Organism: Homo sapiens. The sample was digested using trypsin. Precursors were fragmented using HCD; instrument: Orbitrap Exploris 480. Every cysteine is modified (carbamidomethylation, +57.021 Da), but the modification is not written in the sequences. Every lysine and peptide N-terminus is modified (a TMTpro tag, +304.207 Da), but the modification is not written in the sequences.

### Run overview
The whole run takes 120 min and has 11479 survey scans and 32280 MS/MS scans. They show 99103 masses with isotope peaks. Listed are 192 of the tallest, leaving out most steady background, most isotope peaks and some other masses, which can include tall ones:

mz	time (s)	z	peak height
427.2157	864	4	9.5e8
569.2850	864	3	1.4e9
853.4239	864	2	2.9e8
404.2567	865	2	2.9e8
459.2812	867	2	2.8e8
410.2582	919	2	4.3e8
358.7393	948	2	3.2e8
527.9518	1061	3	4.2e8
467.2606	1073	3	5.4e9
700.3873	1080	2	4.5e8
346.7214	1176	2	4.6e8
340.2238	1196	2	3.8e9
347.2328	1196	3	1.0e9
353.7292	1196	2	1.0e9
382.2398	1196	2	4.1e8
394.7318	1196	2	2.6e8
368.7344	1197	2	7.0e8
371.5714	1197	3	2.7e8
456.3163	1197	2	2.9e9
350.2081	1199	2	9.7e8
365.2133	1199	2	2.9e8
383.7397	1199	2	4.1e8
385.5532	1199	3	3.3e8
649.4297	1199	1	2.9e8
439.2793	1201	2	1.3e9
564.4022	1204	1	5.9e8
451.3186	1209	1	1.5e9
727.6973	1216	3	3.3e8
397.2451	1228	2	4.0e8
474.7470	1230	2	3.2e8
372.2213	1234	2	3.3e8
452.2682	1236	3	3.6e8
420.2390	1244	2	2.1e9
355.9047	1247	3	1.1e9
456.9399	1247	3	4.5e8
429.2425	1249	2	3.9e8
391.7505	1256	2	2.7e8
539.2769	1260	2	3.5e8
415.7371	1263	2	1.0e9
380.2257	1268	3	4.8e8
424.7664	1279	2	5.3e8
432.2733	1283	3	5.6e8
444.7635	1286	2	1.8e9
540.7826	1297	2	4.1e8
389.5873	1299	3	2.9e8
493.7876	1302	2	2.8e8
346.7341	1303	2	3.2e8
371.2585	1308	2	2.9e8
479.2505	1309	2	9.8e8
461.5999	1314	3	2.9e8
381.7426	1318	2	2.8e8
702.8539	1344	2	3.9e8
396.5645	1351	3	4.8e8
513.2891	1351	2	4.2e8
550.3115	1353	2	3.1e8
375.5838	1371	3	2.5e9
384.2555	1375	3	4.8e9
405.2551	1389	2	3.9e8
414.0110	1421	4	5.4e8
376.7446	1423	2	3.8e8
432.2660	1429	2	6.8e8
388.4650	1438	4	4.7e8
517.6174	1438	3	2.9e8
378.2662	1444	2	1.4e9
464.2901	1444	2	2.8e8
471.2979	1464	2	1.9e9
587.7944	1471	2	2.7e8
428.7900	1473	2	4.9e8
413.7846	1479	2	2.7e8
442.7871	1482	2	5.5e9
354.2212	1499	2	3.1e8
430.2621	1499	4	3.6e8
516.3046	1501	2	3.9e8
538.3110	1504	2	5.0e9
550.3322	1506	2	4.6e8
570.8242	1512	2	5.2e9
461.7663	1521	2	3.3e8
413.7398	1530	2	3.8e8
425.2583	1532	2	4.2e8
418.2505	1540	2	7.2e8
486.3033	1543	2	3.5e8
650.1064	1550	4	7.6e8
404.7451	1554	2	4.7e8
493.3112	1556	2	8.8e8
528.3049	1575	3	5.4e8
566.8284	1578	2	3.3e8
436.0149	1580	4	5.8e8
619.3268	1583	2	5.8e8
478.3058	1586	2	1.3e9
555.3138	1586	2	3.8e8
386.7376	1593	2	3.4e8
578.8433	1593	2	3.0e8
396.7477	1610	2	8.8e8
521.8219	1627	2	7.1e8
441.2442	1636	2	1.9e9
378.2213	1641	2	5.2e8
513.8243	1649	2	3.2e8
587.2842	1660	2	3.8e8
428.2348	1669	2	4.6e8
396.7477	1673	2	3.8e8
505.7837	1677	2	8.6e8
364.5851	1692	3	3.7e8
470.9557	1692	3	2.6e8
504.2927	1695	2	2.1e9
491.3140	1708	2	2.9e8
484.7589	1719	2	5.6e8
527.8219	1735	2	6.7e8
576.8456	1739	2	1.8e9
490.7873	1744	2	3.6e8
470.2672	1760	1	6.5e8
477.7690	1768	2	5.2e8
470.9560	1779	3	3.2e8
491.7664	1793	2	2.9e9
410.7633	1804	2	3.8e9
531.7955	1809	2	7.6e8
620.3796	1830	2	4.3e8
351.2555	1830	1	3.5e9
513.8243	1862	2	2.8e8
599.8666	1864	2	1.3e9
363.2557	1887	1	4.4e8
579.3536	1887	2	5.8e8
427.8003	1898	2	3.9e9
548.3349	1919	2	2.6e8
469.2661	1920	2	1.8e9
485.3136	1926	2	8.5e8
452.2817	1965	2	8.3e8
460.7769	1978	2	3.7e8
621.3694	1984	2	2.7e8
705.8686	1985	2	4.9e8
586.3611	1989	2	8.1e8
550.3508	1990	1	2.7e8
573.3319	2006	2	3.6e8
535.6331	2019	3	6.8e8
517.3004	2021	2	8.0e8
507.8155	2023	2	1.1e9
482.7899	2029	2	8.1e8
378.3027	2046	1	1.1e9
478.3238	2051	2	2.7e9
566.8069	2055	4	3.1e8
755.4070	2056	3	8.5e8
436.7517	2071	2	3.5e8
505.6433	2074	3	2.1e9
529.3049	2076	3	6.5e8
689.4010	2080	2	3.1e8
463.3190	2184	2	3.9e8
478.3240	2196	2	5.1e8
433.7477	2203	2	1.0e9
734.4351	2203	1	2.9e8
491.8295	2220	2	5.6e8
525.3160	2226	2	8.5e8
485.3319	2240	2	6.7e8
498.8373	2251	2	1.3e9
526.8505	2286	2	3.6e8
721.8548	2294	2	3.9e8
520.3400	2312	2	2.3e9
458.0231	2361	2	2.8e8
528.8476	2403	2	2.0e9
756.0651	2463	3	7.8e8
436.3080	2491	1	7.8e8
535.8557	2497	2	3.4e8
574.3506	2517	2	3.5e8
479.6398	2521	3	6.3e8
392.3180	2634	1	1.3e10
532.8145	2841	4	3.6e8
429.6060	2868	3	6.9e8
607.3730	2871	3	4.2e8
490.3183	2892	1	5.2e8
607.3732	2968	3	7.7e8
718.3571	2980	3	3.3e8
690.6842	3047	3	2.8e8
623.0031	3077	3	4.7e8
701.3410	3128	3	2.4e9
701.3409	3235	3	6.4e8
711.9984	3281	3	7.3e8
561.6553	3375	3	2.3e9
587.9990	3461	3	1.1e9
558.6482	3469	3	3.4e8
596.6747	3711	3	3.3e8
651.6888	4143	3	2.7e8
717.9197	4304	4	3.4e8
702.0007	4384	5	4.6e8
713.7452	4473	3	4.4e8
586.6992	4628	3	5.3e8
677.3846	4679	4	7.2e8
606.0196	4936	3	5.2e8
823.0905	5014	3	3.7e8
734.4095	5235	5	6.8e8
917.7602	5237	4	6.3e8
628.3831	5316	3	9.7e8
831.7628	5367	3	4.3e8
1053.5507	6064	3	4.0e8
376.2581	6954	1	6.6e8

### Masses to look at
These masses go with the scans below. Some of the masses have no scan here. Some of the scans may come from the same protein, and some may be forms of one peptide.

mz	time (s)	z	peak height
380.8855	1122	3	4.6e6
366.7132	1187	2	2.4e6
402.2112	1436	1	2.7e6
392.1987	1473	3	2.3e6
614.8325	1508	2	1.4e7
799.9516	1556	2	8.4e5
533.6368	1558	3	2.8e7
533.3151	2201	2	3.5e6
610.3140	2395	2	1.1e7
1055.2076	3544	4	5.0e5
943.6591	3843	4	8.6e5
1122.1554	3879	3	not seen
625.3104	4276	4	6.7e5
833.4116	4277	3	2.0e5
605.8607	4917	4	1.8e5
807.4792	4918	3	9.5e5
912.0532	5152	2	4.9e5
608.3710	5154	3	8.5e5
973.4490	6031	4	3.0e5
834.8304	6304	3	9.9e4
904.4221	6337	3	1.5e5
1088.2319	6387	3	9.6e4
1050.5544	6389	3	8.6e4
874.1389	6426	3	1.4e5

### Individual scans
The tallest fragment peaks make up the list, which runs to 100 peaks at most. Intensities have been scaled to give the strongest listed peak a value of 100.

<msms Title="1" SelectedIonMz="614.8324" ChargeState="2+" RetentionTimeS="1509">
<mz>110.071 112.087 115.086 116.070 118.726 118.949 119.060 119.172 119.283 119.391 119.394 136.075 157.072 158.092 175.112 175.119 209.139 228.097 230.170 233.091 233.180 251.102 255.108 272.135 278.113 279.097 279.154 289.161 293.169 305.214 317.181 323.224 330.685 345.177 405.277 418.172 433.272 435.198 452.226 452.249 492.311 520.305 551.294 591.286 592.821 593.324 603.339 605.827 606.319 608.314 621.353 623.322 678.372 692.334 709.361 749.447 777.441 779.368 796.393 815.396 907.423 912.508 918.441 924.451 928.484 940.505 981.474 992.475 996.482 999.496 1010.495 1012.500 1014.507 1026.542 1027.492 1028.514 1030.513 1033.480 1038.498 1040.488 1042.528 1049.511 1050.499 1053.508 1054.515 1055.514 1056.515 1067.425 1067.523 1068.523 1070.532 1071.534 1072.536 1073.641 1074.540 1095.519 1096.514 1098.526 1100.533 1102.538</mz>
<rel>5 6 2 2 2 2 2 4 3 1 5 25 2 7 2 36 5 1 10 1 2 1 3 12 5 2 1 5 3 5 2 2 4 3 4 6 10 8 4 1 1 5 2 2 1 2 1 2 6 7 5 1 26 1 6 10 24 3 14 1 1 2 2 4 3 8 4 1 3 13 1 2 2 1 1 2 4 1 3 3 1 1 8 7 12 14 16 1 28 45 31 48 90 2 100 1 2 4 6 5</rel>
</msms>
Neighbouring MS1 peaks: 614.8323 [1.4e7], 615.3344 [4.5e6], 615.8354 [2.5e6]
Peptide: QSTGVYNR [confident, 99%]
Protein: Leiomodin-1 (LMOD1, P29536)
Interpreted peaks: 175.12 -> y1, 678.37 -> b4, 136.08 -> immonium Y, 777.44 -> b5, 796.39 -> y7, 272.14 -> y2-NH3, 749.45 -> a5, 433.27 -> b1, 940.51 -> b6, 435.20 -> y3-NH3, 158.09 -> y1-NH3, 608.31 -> y5, 709.36 -> y6, 112.09 -> immonium R-NH3, 606.32 -> prec-NH3++, 621.35 -> b3, 289.16 -> y2, 520.31 -> b2, 305.21 -> tag ion, 405.28 -> a1, 452.23 -> y3, 779.37 -> y7-NH3, 345.18 -> int. STGV, 605.83 -> prec-H2O++, 912.51 -> a6, 551.29 -> y4, 591.29 -> y5-NH3, 692.33 -> y6-NH3, 492.31 -> a2, 603.34 -> b3-H2O

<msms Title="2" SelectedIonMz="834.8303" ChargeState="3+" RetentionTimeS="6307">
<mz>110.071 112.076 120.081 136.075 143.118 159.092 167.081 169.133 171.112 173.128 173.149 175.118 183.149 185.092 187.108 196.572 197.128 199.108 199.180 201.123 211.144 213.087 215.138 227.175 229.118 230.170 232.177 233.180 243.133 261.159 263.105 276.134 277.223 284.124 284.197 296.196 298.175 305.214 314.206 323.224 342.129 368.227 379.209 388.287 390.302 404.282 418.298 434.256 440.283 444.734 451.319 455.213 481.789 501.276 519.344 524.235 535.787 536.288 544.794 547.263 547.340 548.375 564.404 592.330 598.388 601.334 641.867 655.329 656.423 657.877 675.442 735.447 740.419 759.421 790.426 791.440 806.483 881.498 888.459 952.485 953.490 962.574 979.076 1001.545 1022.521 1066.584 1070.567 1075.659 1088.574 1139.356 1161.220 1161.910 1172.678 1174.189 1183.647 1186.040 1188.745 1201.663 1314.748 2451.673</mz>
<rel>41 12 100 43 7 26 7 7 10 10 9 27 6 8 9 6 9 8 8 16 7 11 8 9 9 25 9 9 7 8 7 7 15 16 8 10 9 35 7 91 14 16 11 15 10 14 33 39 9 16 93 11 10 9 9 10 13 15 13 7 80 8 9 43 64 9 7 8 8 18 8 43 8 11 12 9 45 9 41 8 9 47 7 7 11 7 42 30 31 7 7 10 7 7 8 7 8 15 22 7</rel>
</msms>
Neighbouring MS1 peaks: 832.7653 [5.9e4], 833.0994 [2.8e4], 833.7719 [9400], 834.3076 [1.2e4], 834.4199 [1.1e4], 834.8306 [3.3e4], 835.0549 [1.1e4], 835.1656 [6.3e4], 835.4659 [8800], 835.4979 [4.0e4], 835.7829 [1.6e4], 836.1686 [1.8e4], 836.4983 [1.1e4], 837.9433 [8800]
Peptide: EIPDEISILLLGVAHFK [confident, 99%]
Protein: Pigment epithelium-derived factor (SERPINF1, P36955)
Interpreted peaks: 120.08 -> immonium F, 451.32 -> y1, 547.34 -> b2, 598.39 -> y2, 962.57 -> y6, 806.48 -> y4, 735.45 -> y3, 1070.57 -> b7-H2O, 110.07 -> immonium H, 888.46 -> b5, 434.26 -> b1, 305.21 -> tag ion, 1088.57 -> b7, 1075.66 -> y7, 1314.75 -> b9, 368.23 -> y3++, 201.12 -> int. IS, 1201.66 -> b8, 342.13 -> int. PDE, 455.21 -> int. IPDE, 213.09 -> int. PD, 759.42 -> b4, 296.20 -> int. ISI-H2O, 481.79 -> y6++, 171.11 -> int. LG, 173.13 -> int. IS-CO, 227.18 -> int. IL, 519.34 -> a2, 199.18 -> int. IL-CO, 1183.65 -> b8-H2O, 1188.75 -> y8, 185.09 -> int. PD-CO, 215.14 -> int. EI-CO, 284.20 -> int. LLG, 655.33 -> int. PDEISI, 243.13 -> int. EI, 1001.55 -> b6, 314.21 -> int. ISI, 211.14 -> int. IP, 143.12 -> int. LG-CO, 183.15 -> int. IP-CO

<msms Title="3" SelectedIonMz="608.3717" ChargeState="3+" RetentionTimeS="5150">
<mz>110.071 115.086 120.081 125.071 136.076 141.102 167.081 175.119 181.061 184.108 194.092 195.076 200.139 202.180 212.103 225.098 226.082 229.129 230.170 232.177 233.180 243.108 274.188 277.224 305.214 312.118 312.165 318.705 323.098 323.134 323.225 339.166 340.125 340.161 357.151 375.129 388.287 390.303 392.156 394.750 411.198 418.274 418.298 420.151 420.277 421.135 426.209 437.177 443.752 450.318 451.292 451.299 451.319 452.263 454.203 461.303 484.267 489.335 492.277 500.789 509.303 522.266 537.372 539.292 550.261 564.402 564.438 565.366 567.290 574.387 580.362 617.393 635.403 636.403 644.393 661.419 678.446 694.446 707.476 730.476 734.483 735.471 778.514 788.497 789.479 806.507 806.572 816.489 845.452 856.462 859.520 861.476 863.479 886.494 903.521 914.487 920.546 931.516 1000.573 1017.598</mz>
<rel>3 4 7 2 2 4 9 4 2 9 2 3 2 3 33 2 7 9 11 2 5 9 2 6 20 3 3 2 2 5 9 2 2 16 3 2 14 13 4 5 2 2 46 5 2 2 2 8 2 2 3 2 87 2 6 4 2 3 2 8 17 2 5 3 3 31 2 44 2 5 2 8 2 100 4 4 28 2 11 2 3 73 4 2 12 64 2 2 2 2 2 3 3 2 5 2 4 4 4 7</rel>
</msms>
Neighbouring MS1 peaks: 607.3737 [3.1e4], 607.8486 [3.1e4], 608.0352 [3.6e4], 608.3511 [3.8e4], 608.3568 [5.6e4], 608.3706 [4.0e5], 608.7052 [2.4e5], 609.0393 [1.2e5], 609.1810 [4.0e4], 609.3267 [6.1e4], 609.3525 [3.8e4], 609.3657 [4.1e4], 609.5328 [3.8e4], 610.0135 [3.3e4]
Peptide: LFAVAPNQNLK [confident, 99%]
Protein: Collagen alpha-2(VI) chain (COL6A2, P12110)
Interpreted peaks: 636.40 -> b3, 451.32 -> y1, 735.47 -> b4, 806.51 -> b5, 418.30 -> b1, 565.37 -> b2, 212.10 -> int. PN, 564.40 -> y2, 678.45 -> y3, 305.21 -> tag ion, 509.30 -> y6++, 340.16 -> int. PNQ, 390.30 -> a1, 789.48 -> y4-NH3, 707.48 -> a4, 243.11 -> int. NQ, 184.11 -> int. PN-CO, 500.79 -> y6-NH3++, 1017.60 -> b7, 120.08 -> immonium F, 454.20 -> int. PNQN, 903.52 -> y5-NH3, 537.37 -> a2, 778.51 -> a5, 661.42 -> y3-NH3, 1000.57 -> b7-NH3, 920.55 -> y5, 357.15 -> int. NQN, 452.26 -> y5-NH3++, 567.29 -> int. PNQNL, 788.50 -> b5-H2O, 411.20 -> int. APNQ

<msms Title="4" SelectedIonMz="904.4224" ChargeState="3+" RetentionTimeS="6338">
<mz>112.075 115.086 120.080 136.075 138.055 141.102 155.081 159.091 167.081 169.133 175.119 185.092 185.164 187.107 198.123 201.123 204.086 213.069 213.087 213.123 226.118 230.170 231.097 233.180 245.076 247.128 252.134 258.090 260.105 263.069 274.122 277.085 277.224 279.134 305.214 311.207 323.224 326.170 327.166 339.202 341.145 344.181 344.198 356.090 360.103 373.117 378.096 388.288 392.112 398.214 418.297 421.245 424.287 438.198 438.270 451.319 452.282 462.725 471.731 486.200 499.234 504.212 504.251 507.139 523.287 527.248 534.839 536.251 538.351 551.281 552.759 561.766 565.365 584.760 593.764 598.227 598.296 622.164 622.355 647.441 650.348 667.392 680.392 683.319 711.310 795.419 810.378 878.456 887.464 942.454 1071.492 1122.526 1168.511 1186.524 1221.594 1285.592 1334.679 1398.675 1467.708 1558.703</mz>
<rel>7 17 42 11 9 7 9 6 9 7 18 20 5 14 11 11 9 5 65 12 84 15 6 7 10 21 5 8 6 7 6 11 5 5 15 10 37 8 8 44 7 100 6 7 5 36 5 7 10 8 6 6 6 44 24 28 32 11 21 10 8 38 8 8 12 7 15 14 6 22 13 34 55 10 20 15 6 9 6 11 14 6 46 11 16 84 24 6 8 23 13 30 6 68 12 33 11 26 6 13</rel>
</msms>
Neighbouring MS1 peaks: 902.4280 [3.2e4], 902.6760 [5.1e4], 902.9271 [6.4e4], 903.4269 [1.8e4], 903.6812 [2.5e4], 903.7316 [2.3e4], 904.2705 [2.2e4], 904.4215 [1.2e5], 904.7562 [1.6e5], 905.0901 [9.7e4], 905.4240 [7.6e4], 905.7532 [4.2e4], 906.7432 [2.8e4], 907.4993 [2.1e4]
Peptide: FIDDM(+15.99)EDVLCPDPQIVCPDL [confident, 99%]
Protein: Collagen alpha-2(VI) chain (COL6A2, P12110)
Interpreted peaks: 344.18 -> y3, 795.42 -> b4, 1186.52 -> b7, 565.37 -> b2, 680.39 -> b3, 438.20 -> int. PDPQ, 339.20 -> int. PQI, 120.08 -> immonium F, 504.21 -> y4, 373.12 -> int. CPD, 1285.59 -> b8, 452.28 -> b1, 1122.53 -> b7-CH4SO, 1398.68 -> b9, 438.27 -> int. PQIV, 942.45 -> b5, 551.28 -> int. PDPQI, 247.13 -> y2, 305.21 -> tag ion, 650.35 -> int. PDPQIV, 1558.70 -> b10, 1071.49 -> b6, 1221.59 -> b8-CH4SO, 1334.68 -> b9-CH4SO, 392.11 -> int. DM(+15.99)E, 486.20 -> y4-H2O, 326.17 -> y3-H2O, 507.14 -> int. DDM(+15.99)E, 341.15 -> int. DPQ, 878.46 -> b5-CH4SO, 424.29 -> a1, 598.30 -> int. PQIVC, 1168.51 -> b7-H2O, 378.10 -> int. DDM(+15.99)

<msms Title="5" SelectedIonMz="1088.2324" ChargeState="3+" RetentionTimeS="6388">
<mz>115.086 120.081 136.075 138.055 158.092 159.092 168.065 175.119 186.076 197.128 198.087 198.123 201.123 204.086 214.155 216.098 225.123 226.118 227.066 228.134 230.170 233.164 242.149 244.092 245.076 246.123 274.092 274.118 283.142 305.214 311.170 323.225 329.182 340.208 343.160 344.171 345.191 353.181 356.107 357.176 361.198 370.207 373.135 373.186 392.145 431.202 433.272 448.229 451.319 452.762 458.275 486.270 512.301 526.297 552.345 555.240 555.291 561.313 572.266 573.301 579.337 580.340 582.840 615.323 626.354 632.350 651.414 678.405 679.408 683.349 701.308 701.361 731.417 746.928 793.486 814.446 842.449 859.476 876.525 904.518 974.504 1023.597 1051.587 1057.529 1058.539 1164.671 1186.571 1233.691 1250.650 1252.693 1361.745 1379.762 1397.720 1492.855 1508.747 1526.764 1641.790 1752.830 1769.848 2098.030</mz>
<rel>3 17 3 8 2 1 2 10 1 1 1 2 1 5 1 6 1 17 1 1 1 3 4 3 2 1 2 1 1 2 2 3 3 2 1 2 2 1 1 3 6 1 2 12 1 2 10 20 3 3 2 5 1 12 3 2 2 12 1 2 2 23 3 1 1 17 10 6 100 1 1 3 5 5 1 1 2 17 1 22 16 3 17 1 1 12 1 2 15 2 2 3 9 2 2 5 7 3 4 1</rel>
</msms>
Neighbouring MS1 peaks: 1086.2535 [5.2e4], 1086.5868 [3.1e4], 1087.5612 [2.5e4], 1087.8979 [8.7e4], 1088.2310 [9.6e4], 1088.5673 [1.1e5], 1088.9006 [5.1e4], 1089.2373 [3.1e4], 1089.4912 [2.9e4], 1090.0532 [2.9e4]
Peptide: QFVPQFISQLQN(+0.98)EFYLDQVALSWR at M+1 [probable, 90%]
Protein: Collagen alpha-2(VI) chain (COL6A2, P12110)
Interpreted peaks: 679.41 -> b3, 580.34 -> b2, 904.52 -> b5, 448.23 -> y3, 1051.59 -> b6, 859.48 -> y7, 632.35 -> y5, 120.08 -> immonium F, 226.12 -> int. PQ, 974.50 -> y8, 1250.65 -> y10, 373.19 -> int. PQF, 1164.67 -> b7, 561.31 -> y4, 651.41 -> a3, 433.27 -> b1, 175.12 -> y1, 1397.72 -> y11, 1641.79 -> y13, 361.20 -> y2, 216.10 -> int. SQ, 1526.76 -> y12, 731.42 -> y6, 486.27 -> int. PQFI, 242.15 -> int. QL, 1769.85 -> y14, 357.18 -> int. LQN(+0.98), 329.18 -> int. ISQ, 1379.76 -> b9, 244.09 -> int. QN(+0.98), 1023.60 -> a6, 136.08 -> immonium Y, 1752.83 -> y14-NH3, 552.35 -> a2, 701.36 -> int. PQFISQ, 842.45 -> y7-NH3, 1492.86 -> b10, 573.30 -> int. PQFIS, 373.14 -> int. QN(+0.98)E, 1361.75 -> b9-H2O, 1508.75 -> y12-H2O, 245.08 -> int. N(+0.98)E, 305.21 -> tag ion, 344.17 -> y2-NH3, 311.17 -> int. ISQ-H2O, 198.12 -> int. PQ-CO, 431.20 -> y3-NH3, 158.09 -> y1-NH3, 1233.69 -> b8-H2O, 159.09 -> immonium W, 246.12 -> int. SW-CO, 227.07 -> int. N(+0.98)E-H2O, 876.53 -> a5, 2098.03 -> y17, 392.15 -> int. N(+0.98)EF, 274.12 -> int. SW, 198.09 -> int. SQ-H2O, 214.16 -> int. QL-CO, 197.13 -> int. VP, 370.21 -> int. QLQ, 615.32 -> y5-NH3, 228.13 -> int. QV, 343.16 -> int. DQV, 201.12 -> int. IS

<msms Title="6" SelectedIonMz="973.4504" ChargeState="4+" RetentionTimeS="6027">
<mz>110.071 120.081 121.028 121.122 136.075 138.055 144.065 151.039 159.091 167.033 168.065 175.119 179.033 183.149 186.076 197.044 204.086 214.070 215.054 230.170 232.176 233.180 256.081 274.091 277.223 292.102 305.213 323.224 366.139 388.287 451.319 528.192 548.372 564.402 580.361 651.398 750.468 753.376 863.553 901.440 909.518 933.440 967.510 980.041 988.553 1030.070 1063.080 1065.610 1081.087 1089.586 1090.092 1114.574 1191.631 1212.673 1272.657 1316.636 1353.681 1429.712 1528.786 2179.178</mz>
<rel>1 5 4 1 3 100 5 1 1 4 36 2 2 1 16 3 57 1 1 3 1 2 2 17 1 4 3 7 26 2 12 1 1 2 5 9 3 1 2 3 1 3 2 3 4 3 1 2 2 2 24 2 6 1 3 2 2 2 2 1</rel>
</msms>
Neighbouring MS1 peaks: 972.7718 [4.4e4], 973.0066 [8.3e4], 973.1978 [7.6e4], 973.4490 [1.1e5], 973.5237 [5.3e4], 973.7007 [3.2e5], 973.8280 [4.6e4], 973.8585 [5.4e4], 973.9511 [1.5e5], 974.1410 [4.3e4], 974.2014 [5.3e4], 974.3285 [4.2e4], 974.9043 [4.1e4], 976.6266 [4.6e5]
Peptide: N(+1913.68)MTLFSDLVAEK at M+1 [probable, 90%]
Protein: Collagen alpha-2(VI) chain (COL6A2, P12110)
Interpreted peaks: 138.06 -> oxonium HexNAc fragment, 204.09 -> oxonium HexNAc, 168.07 -> oxonium HexNAc-2H2O, 366.14 -> oxonium HexHexNAc, 1090.09 -> Y1++, 274.09 -> oxonium NeuAc-H2O, 186.08 -> oxonium HexNAc-H2O, 451.32 -> y1, 651.40 -> y3, 1191.63 -> Y2++, 120.08 -> immonium F, 580.36 -> y2, 144.07 -> oxonium HexNAc fragment, 988.55 -> Y0++, 292.10 -> oxonium NeuAc, 1272.66 -> Y3++, 305.21 -> tag ion, 750.47 -> y4, 1353.68 -> Y4++, 863.55 -> y5, 1065.61 -> y7, 1212.67 -> y8, 528.19 -> oxonium Hex2HexNAc, 2179.18 -> Y1

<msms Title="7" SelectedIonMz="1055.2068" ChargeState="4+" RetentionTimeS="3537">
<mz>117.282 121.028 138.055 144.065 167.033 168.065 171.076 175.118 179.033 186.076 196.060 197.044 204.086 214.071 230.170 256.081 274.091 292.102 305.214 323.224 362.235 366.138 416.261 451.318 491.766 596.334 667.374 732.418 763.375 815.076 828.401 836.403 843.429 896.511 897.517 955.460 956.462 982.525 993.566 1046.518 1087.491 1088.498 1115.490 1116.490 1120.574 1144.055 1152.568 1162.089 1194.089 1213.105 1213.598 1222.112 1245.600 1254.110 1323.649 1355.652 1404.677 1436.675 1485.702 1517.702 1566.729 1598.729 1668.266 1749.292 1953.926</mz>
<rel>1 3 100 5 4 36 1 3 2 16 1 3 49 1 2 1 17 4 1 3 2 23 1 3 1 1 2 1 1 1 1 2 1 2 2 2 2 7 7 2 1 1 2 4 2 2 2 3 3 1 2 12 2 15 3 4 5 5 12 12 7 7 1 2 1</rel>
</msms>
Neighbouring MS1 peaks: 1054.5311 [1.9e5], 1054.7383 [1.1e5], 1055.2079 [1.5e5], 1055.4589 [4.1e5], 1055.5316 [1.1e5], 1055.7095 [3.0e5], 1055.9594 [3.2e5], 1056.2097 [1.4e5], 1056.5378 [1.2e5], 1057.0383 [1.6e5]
Peptide: RGTFTDCALAN(+1913.68)M(+15.99)TEQIR [probable, 90%]
Protein: Collagen alpha-2(VI) chain (COL6A2, P12110)
Interpreted peaks: 138.06 -> oxonium HexNAc fragment, 204.09 -> oxonium HexNAc, 168.07 -> oxonium HexNAc-2H2O, 366.14 -> oxonium HexHexNAc, 274.09 -> oxonium NeuAc-H2O, 186.08 -> oxonium HexNAc-H2O, 1254.11 -> Y1++, 1517.70 -> Y4++, 982.53 -> b6, 1598.73 -> Y5++, 144.07 -> oxonium HexNAc fragment, 1436.68 -> Y3++, 292.10 -> oxonium NeuAc, 1355.65 -> Y2++, 175.12 -> y1, 1152.57 -> Y0++, 836.40 -> Y1+++, 1213.60 -> b8, 491.77 -> b6++, 305.21 -> tag ion, 843.43 -> y7-CH4SO, 416.26 -> y3

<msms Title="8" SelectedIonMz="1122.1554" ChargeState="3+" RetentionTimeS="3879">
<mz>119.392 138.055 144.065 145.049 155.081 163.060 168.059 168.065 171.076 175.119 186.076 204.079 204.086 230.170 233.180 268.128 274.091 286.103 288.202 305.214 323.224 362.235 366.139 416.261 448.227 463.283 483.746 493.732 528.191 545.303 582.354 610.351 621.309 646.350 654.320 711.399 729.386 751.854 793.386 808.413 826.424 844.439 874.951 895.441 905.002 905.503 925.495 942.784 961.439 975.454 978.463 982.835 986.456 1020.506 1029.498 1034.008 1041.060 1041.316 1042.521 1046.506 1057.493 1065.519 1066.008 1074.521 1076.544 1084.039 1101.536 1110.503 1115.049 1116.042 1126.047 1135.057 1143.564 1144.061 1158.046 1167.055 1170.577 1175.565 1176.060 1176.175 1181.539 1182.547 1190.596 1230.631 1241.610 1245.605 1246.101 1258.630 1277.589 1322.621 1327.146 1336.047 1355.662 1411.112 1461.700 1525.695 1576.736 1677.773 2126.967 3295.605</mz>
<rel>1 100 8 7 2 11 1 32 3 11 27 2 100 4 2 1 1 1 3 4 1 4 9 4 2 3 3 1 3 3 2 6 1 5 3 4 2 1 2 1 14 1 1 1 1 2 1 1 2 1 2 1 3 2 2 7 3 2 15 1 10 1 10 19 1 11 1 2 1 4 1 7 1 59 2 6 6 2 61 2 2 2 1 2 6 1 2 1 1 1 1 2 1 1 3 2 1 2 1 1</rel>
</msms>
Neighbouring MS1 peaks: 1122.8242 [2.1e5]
Peptide: GTFTDCALAN(+1216.42)M(+15.99)TEQIR [probable, 90%]
Protein: Collagen alpha-2(VI) chain (COL6A2, P12110)
Interpreted peaks: 138.06 -> oxonium HexNAc fragment, 204.09 -> oxonium HexNAc, 1176.06 -> Y1++, 168.07 -> oxonium HexNAc-2H2O, 186.08 -> oxonium HexNAc-H2O, 1074.52 -> y9-NH3, 826.42 -> b5, 175.12 -> y1, 1057.49 -> b7, 366.14 -> oxonium HexHexNAc, 144.07 -> oxonium HexNAc fragment, 1241.61 -> b9, 610.35 -> b3, 1170.58 -> b8, 646.35 -> y5, 362.24 -> b1, 416.26 -> y3, 711.40 -> b4, 305.21 -> tag ion, 545.30 -> y4, 288.20 -> y2, 986.46 -> b6, 528.19 -> oxonium Hex2HexNAc, 463.28 -> b2, 729.39 -> y6-CH4SO, 582.35 -> a3, 793.39 -> y6, 978.46 -> y8, 961.44 -> y8-NH3, 1029.50 -> a7, 1277.59 -> Y2++, 1355.66 -> b10, 808.41 -> b5-H2O, 1322.62 -> y11

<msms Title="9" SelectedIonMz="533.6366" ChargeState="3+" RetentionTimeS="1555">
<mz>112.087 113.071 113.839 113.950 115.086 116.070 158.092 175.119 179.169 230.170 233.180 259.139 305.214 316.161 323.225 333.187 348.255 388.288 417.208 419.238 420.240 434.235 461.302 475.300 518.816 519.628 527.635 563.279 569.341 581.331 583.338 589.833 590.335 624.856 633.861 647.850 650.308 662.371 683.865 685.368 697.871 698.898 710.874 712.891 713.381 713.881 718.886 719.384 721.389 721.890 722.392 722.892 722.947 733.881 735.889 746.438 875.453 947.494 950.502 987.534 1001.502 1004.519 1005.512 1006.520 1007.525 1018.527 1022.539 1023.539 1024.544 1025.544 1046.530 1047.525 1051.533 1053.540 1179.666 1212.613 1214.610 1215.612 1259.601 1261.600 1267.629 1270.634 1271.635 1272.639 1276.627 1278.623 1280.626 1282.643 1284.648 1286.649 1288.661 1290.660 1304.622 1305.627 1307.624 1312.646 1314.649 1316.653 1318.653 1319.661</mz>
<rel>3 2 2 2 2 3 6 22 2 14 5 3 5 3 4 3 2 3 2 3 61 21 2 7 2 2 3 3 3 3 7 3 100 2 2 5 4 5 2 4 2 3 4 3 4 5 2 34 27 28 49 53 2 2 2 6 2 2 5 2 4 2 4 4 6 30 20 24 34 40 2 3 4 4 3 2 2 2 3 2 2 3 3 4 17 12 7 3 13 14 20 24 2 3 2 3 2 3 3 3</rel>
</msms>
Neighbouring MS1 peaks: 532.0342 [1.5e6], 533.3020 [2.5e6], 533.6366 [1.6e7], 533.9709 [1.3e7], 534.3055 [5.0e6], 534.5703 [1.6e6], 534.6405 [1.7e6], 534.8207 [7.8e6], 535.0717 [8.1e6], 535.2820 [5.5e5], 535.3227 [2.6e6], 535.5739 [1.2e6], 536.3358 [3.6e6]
Peptide: DPKSETGTR [confident, 99%]
Protein: Collagen alpha-2(VI) chain (COL6A2, P12110)
Interpreted peaks: 590.34 -> y8++, 420.24 -> b1, 175.12 -> y1, 434.24 -> y4, 475.30 -> b3++, 583.34 -> b5++, 746.44 -> int. PKSE, 158.09 -> y1-NH3, 305.21 -> tag ion, 662.37 -> b7++, 650.31 -> y6, 712.89 -> b8++, 259.14 -> y2-NH3, 112.09 -> immonium R-NH3, 527.64 -> prec-H2O+++, 581.33 -> y8-H2O++, 563.28 -> y5, 333.19 -> y3, 1179.67 -> y8, 316.16 -> y3-NH3, 417.21 -> y4-NH3, 518.82 -> b4++, 633.86 -> b6++, 624.86 -> b6-H2O++

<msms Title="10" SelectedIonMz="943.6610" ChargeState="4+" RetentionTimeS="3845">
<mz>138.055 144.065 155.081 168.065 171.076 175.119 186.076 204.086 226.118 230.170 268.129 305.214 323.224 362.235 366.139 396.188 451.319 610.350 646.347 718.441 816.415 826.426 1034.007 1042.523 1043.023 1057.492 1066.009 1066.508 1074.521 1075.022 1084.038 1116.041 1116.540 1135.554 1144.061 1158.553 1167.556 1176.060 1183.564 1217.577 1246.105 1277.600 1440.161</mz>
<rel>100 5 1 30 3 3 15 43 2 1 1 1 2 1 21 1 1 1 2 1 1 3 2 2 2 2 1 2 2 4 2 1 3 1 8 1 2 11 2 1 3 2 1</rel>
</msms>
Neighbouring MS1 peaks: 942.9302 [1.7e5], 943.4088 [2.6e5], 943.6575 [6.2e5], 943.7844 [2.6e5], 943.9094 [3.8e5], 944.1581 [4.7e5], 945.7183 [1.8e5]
Peptide: GTFTDCALAN(+1622.58)M(+15.99)TEQIR at M+1 [probable, 90%]
Protein: Collagen alpha-2(VI) chain (COL6A2, P12110)
Interpreted peaks: 138.06 -> oxonium HexNAc fragment, 204.09 -> oxonium HexNAc, 168.07 -> oxonium HexNAc-2H2O, 366.14 -> oxonium HexHexNAc, 186.08 -> oxonium HexNAc-H2O, 1176.06 -> Y1++, 144.07 -> oxonium HexNAc fragment, 826.43 -> b5, 175.12 -> y1, 1074.52 -> y9-NH3, 646.35 -> y5, 1277.60 -> Y2++, 1057.49 -> b7, 362.24 -> b1, 610.35 -> b3, 305.21 -> tag ion

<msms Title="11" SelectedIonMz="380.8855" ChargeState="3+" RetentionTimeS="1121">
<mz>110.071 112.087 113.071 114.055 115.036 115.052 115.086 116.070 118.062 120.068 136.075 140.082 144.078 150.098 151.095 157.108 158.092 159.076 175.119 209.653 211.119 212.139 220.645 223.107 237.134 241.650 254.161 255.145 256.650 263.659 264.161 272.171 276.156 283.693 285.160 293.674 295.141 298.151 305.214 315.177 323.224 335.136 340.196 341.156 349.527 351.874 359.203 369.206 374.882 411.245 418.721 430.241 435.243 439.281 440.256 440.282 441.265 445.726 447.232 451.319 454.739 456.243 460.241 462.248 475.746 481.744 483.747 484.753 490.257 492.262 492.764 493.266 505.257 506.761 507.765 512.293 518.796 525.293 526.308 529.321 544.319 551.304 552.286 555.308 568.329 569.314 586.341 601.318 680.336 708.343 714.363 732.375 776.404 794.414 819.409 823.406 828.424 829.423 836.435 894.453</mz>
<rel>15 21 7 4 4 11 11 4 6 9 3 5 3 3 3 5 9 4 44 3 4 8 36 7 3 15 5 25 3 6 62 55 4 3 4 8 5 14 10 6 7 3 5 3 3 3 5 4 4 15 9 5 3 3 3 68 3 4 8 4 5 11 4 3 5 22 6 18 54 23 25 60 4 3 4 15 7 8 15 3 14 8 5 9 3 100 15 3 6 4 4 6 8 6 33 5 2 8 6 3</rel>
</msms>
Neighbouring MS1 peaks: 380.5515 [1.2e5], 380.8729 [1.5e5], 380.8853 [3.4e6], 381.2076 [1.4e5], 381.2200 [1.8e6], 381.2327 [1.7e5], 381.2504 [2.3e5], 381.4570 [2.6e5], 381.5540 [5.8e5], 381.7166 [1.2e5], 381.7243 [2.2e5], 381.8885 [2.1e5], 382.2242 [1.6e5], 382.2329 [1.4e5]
Peptide: SYGTRPR [probable, 95%]
Protein: Pigment epithelium-derived factor (SERPINF1, P36955)
Interpreted peaks: 569.31 -> y5-NH3, 272.17 -> y2, 175.12 -> y1, 255.15 -> y2-NH3, 112.09 -> immonium R-NH3, 586.34 -> y5, 411.25 -> y3-NH3, 512.29 -> y4-NH3, 305.21 -> tag ion, 555.31 -> b2, 158.09 -> y1-NH3, 293.67 -> y5++, 732.38 -> y6-NH3, 315.18 -> int. GTR, 157.11 -> y1-H2O, 254.16 -> y2-H2O, 285.16 -> y5-NH3++, 374.88 -> prec-H2O+++, 529.32 -> y4, 136.08 -> immonium Y, 568.33 -> y5-H2O, 256.65 -> y4-NH3++, 435.24 -> b5++

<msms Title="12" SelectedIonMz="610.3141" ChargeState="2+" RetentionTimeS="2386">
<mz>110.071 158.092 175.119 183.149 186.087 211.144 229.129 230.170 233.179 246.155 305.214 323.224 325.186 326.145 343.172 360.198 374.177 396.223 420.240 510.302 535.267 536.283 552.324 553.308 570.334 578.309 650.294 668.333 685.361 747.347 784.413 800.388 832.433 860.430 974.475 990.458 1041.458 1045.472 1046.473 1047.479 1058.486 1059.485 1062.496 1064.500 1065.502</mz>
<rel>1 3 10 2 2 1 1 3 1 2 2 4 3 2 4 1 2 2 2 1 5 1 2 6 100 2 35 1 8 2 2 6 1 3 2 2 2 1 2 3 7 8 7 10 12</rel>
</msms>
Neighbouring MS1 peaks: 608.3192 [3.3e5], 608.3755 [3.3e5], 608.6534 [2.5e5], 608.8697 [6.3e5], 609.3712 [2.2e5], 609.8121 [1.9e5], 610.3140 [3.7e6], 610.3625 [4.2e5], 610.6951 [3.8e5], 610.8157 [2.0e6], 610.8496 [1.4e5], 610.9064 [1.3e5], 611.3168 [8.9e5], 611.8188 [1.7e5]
Peptide: DDDPLNAR [confident, 99%]
Protein: Collagen alpha-2(VI) chain (COL6A2, P12110)
Interpreted peaks: 570.33 -> y5, 650.29 -> b3, 175.12 -> y1, 685.36 -> y6, 553.31 -> y5-NH3, 800.39 -> y7, 535.27 -> b2, 343.17 -> y3-NH3, 325.19 -> int. PLN, 158.09 -> y1-NH3, 860.43 -> b5, 305.21 -> tag ion, 396.22 -> int. PLNA, 246.16 -> y2, 420.24 -> b1, 747.35 -> b4, 183.15 -> int. PL-CO, 186.09 -> int. NA, 974.48 -> b6, 229.13 -> y2-NH3, 832.43 -> a5, 211.14 -> int. PL, 360.20 -> y3, 668.33 -> y6-NH3

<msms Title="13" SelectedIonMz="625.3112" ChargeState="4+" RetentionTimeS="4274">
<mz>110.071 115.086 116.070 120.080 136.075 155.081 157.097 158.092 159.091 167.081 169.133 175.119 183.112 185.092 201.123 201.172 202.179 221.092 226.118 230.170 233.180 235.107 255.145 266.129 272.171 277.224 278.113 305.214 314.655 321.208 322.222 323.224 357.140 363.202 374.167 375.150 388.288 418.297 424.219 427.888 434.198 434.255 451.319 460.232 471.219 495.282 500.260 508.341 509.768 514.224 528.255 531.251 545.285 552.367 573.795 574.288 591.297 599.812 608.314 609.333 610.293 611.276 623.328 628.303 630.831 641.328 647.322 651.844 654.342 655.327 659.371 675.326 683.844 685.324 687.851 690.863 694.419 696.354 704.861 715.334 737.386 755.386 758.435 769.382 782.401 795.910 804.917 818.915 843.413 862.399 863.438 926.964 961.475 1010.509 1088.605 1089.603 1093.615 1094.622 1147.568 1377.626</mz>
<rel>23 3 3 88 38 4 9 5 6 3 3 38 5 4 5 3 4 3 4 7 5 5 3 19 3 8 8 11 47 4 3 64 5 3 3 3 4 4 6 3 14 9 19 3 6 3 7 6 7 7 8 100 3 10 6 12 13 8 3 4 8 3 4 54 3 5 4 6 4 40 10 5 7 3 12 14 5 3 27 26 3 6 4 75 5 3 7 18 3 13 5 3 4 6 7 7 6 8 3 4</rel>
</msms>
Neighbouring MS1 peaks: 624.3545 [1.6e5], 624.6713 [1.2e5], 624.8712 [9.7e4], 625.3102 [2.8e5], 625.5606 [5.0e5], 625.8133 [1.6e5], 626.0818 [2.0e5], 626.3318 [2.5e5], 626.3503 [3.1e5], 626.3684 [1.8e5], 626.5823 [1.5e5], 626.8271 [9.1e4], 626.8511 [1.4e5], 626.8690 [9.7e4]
Peptide: YGGLHFSDQVEVFSPPGSDR [confident, 99%]
Protein: Collagen alpha-2(VI) chain (COL6A2, P12110)
Interpreted peaks: 531.25 -> y5, 120.08 -> immonium F, 769.38 -> b11++, 628.30 -> y6, 314.66 -> y6++, 655.33 -> b9++, 175.12 -> y1, 136.08 -> immonium Y, 704.86 -> b10++, 715.33 -> y7, 110.07 -> immonium H, 266.13 -> y5++, 818.92 -> b12++, 434.20 -> y4, 591.30 -> b8++, 862.40 -> y8, 305.21 -> tag ion, 157.10 -> int. SP-CO, 610.29 -> y6-H2O, 514.22 -> y5-NH3, 357.14 -> int. PGSD, 235.11 -> int. FS, 158.09 -> y1-NH3, 185.09 -> int. SP, 961.48 -> y9, 155.08 -> int. PG, 611.28 -> y6-NH3, 167.08 -> int. SP-H2O, 696.35 -> b10-NH3++, 926.96 -> b14-H2O++

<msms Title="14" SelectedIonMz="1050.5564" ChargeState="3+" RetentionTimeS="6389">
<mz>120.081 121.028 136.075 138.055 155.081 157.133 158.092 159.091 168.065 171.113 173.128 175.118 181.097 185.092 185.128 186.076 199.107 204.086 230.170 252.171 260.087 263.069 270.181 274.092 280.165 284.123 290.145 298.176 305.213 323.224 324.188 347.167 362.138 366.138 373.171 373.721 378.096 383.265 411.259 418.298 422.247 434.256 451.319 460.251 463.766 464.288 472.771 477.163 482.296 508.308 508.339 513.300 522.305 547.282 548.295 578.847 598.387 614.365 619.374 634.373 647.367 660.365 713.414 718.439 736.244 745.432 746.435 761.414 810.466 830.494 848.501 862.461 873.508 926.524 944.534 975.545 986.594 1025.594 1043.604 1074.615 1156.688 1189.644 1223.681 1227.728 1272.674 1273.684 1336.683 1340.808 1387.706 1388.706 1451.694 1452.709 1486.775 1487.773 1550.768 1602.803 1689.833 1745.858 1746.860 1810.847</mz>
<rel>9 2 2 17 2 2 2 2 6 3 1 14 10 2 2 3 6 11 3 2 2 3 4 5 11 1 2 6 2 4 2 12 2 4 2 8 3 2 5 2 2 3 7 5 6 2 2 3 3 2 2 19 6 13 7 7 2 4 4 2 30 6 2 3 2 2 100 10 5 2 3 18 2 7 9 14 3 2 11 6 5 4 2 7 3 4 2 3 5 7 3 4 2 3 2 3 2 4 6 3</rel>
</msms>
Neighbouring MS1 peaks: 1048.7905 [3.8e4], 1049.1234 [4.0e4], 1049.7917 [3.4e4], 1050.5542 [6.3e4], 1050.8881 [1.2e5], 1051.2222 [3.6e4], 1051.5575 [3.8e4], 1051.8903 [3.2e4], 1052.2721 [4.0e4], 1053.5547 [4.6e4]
Peptide: Q(+0.98)NVVPTVLALGSDVDM(+15.99)DVLTTLSLGDR [probable, 95%]
Protein: Collagen alpha-2(VI) chain (COL6A2, P12110)
Interpreted peaks: 746.44 -> b4, 647.37 -> b3, 862.46 -> y8, 975.55 -> y9, 175.12 -> y1, 547.28 -> y5, 347.17 -> y3, 280.17 -> int. VPT-H2O, 1043.60 -> b7, 181.10 -> int. PT-H2O, 761.41 -> y7, 944.53 -> b6, 926.52 -> b6-H2O, 548.30 -> b2, 1227.73 -> b9, 1388.71 -> y13-CH4SO 13C, 298.18 -> int. VPT, 1074.62 -> y10, 660.37 -> y6, 199.11 -> int. PT, 1746.86 -> y17-CH4SO 13C, 1156.69 -> b8, 460.25 -> y4, 411.26 -> int. PTVL, 1387.71 -> y13-CH4SO, 1189.64 -> y11, 619.37 -> a3, 1745.86 -> y17-CH4SO, 1273.68 -> y12-CH4SO 13C, 1452.71 -> y13 13C, 477.16 -> int. DVDM(+15.99), 1487.77 -> y14-CH4SO 13C, 171.11 -> int. LG, 1272.67 -> y12-CH4SO, 718.44 -> a4, 1451.69 -> y13, 482.30 -> int. PTVLA, 378.10 -> int. DM(+15.99)D, 434.26 -> b1, 263.07 -> int. DM(+15.99), 1340.81 -> b10, 185.13 -> int. LA, 373.17 -> int. LGSD, 305.21 -> tag ion, 362.14 -> int. VDM(+15.99), 1025.59 -> b7-H2O, 1486.78 -> y14-CH4SO, 1336.68 -> y12, 157.13 -> int. LA-CO, 290.15 -> y2, 260.09 -> int. GSD, 1550.77 -> y14, 158.09 -> y1-NH3

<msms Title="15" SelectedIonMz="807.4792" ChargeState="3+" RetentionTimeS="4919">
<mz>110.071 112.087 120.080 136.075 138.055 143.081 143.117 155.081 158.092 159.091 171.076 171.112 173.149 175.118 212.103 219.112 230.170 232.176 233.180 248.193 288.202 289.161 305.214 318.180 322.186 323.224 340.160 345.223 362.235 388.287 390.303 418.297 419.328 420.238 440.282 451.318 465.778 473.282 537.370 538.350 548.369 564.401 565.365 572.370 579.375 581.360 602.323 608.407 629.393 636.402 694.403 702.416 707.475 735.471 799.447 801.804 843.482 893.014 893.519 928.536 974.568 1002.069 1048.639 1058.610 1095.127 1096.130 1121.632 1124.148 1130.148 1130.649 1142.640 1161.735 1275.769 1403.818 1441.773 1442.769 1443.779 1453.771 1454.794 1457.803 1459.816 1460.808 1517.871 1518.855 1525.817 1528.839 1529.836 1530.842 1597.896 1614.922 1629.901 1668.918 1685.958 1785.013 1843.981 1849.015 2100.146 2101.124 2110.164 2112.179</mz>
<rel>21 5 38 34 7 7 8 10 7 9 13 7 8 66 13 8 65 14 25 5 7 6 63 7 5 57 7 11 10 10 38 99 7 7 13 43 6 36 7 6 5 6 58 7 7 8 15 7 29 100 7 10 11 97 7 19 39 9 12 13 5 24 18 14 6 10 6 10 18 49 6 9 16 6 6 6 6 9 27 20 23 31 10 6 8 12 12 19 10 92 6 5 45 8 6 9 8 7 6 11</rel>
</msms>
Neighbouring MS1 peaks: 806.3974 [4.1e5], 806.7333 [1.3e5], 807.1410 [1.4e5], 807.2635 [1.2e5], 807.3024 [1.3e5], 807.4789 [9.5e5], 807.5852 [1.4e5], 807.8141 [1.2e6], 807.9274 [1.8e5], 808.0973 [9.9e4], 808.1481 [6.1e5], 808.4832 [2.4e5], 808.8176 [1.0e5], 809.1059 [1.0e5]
Against scan 3, this peptide measures about 597.32 Da heavier. The peaks in common include that scan's b1, b2, b3 and b4. Shifted by that mass: scan 3's y1 to 1048.64 (y6 here), y3 to 1275.77 (y8 here), y5 to 1517.87 (y10 here).
Peptide: LFAVAPNQNLKE(+14.02)QGLR [probable, 85%]; else none of these [unlikely, 15%]
Protein: Collagen alpha-2(VI) chain (COL6A2, P12110)
Interpreted peaks: 636.40 -> b3, 418.30 -> b1, 735.47 -> b4, 1614.92 -> y11, 175.12 -> y1, 305.21 -> tag ion, 565.37 -> b2, 1685.96 -> y12, 843.48 -> y12++, 120.08 -> immonium F, 390.30 -> a1, 473.28 -> y4, 1002.07 -> y15++, 801.80 -> prec-NH3+++, 1048.64 -> y6, 1275.77 -> y8, 1058.61 -> b14-NH3++, 928.54 -> y14++, 212.10 -> int. PN, 893.52 -> y13++ 13C, 345.22 -> y3, 707.48 -> a4, 702.42 -> y9++, 1517.87 -> y10, 1597.90 -> y11-NH3, 893.01 -> y13++, 219.11 -> int. FA, 1785.01 -> y13, 581.36 -> y7++, 143.12 -> int. AV-CO, 318.18 -> int. FAV, 537.37 -> a2, 158.09 -> y1-NH3, 288.20 -> y2, 608.41 -> a3, 340.16 -> int. PNQ, 171.11 -> int. AV, 799.45 -> y11-NH3++, 1403.82 -> y9, 1668.92 -> y12-NH3, 112.09 -> immonium R-NH3, 974.57 -> b12++

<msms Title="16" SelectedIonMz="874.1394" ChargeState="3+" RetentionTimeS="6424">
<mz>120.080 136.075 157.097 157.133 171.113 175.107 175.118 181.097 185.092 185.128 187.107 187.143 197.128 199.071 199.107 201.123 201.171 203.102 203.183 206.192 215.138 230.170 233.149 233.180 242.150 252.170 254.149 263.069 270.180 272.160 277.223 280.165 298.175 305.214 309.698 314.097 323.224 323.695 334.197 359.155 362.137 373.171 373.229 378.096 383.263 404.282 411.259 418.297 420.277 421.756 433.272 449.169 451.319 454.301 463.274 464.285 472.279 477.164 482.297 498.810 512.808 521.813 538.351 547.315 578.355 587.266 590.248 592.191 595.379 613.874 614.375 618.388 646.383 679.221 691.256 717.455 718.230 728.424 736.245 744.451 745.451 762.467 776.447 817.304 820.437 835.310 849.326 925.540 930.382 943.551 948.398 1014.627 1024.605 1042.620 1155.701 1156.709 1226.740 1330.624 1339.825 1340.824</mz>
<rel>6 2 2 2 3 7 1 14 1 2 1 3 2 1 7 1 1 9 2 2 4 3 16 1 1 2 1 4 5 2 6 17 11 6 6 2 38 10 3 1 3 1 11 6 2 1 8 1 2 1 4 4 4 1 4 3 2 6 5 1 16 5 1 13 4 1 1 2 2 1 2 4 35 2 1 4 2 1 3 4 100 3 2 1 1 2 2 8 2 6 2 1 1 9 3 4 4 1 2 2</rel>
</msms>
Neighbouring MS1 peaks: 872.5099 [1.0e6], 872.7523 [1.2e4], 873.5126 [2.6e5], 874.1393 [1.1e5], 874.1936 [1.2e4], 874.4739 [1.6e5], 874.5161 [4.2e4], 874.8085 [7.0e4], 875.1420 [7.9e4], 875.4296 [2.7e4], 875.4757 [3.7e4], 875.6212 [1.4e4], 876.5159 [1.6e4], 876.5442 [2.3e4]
Peptide: QNVVPTVLALGSDVDM(+15.99)DVLTTL [confident, 99%]
Protein: Collagen alpha-2(VI) chain (COL6A2, P12110)
Interpreted peaks: 745.45 -> b4, 646.38 -> b3, 280.17 -> int. VPT-H2O, 233.15 -> y2, 547.32 -> b2, 298.18 -> int. VPT, 1042.62 -> b7, 925.54 -> b6-H2O, 411.26 -> int. PTVL, 378.10 -> int. DM(+15.99)D, 305.21 -> tag ion, 477.16 -> int. DVDM(+15.99), 943.55 -> b6, 482.30 -> int. PTVLA, 618.39 -> a3, 215.14 -> y2-H2O, 433.27 -> b1, 1226.74 -> b9, 1156.71 -> b8 13C, 717.46 -> a4, 334.20 -> y3, 1155.70 -> b8, 362.14 -> int. VDM(+15.99), 1340.82 -> b10 13C, 1339.83 -> b10, 595.38 -> int. PTVLAL, 373.17 -> int. LGSD, 1014.63 -> a7, 1024.61 -> b7-H2O, 728.42 -> b4-NH3, 242.15 -> int. ALG, 359.16 -> int. GSDV

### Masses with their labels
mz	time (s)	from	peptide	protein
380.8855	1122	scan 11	SYGTRPR	SERPINF1
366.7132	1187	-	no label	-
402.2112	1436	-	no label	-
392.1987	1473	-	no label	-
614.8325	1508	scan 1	QSTGVYNR	LMOD1
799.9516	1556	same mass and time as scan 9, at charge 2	DPKSETGTR	COL6A2
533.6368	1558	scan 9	DPKSETGTR	COL6A2
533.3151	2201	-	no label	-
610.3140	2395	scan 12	DDDPLNAR	COL6A2
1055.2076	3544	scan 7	RGTFTDCALAN(+1913.68)M(+15.99)TEQIR	COL6A2
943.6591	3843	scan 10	GTFTDCALAN(+1622.58)M(+15.99)TEQIR at M+1	COL6A2
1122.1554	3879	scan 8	GTFTDCALAN(+1216.42)M(+15.99)TEQIR	COL6A2
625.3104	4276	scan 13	YGGLHFSDQVEVFSPPGSDR	COL6A2
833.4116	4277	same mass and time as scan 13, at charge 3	YGGLHFSDQVEVFSPPGSDR	COL6A2
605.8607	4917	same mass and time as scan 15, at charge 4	LFAVAPNQNLKE(+14.02)QGLR	COL6A2
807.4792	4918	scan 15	LFAVAPNQNLKE(+14.02)QGLR	COL6A2
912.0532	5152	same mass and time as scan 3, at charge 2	LFAVAPNQNLK	COL6A2
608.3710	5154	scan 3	LFAVAPNQNLK	COL6A2
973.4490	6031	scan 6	N(+1913.68)MTLFSDLVAEK at M+1	COL6A2
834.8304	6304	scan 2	EIPDEISILLLGVAHFK	SERPINF1
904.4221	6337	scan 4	FIDDM(+15.99)EDVLCPDPQIVCPDL	COL6A2
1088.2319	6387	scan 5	QFVPQFISQLQN(+0.98)EFYLDQVALSWR at M+1	COL6A2
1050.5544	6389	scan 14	Q(+0.98)NVVPTVLALGSDVDM(+15.99)DVLTTLSLGDR	COL6A2
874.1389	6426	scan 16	QNVVPTVLALGSDVDM(+15.99)DVLTTL	COL6A2

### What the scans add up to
- Scans 2 and 11: 2 peptides of Pigment epithelium-derived factor (SERPINF1, P36955). These scans cover residues 161-167 and 198-214 of its 418 residues.
- Scans 3, 4, 5, 6, 7, 8, 9, 10, 12, 13, 14, 15 and 16: 12 peptides of Collagen alpha-2(VI) chain (COL6A2, P12110). These scans cover residues 72-115, 130-146, 187-202, 651-659, 785-816, 869-876 and 967-993 of its 1019 residues.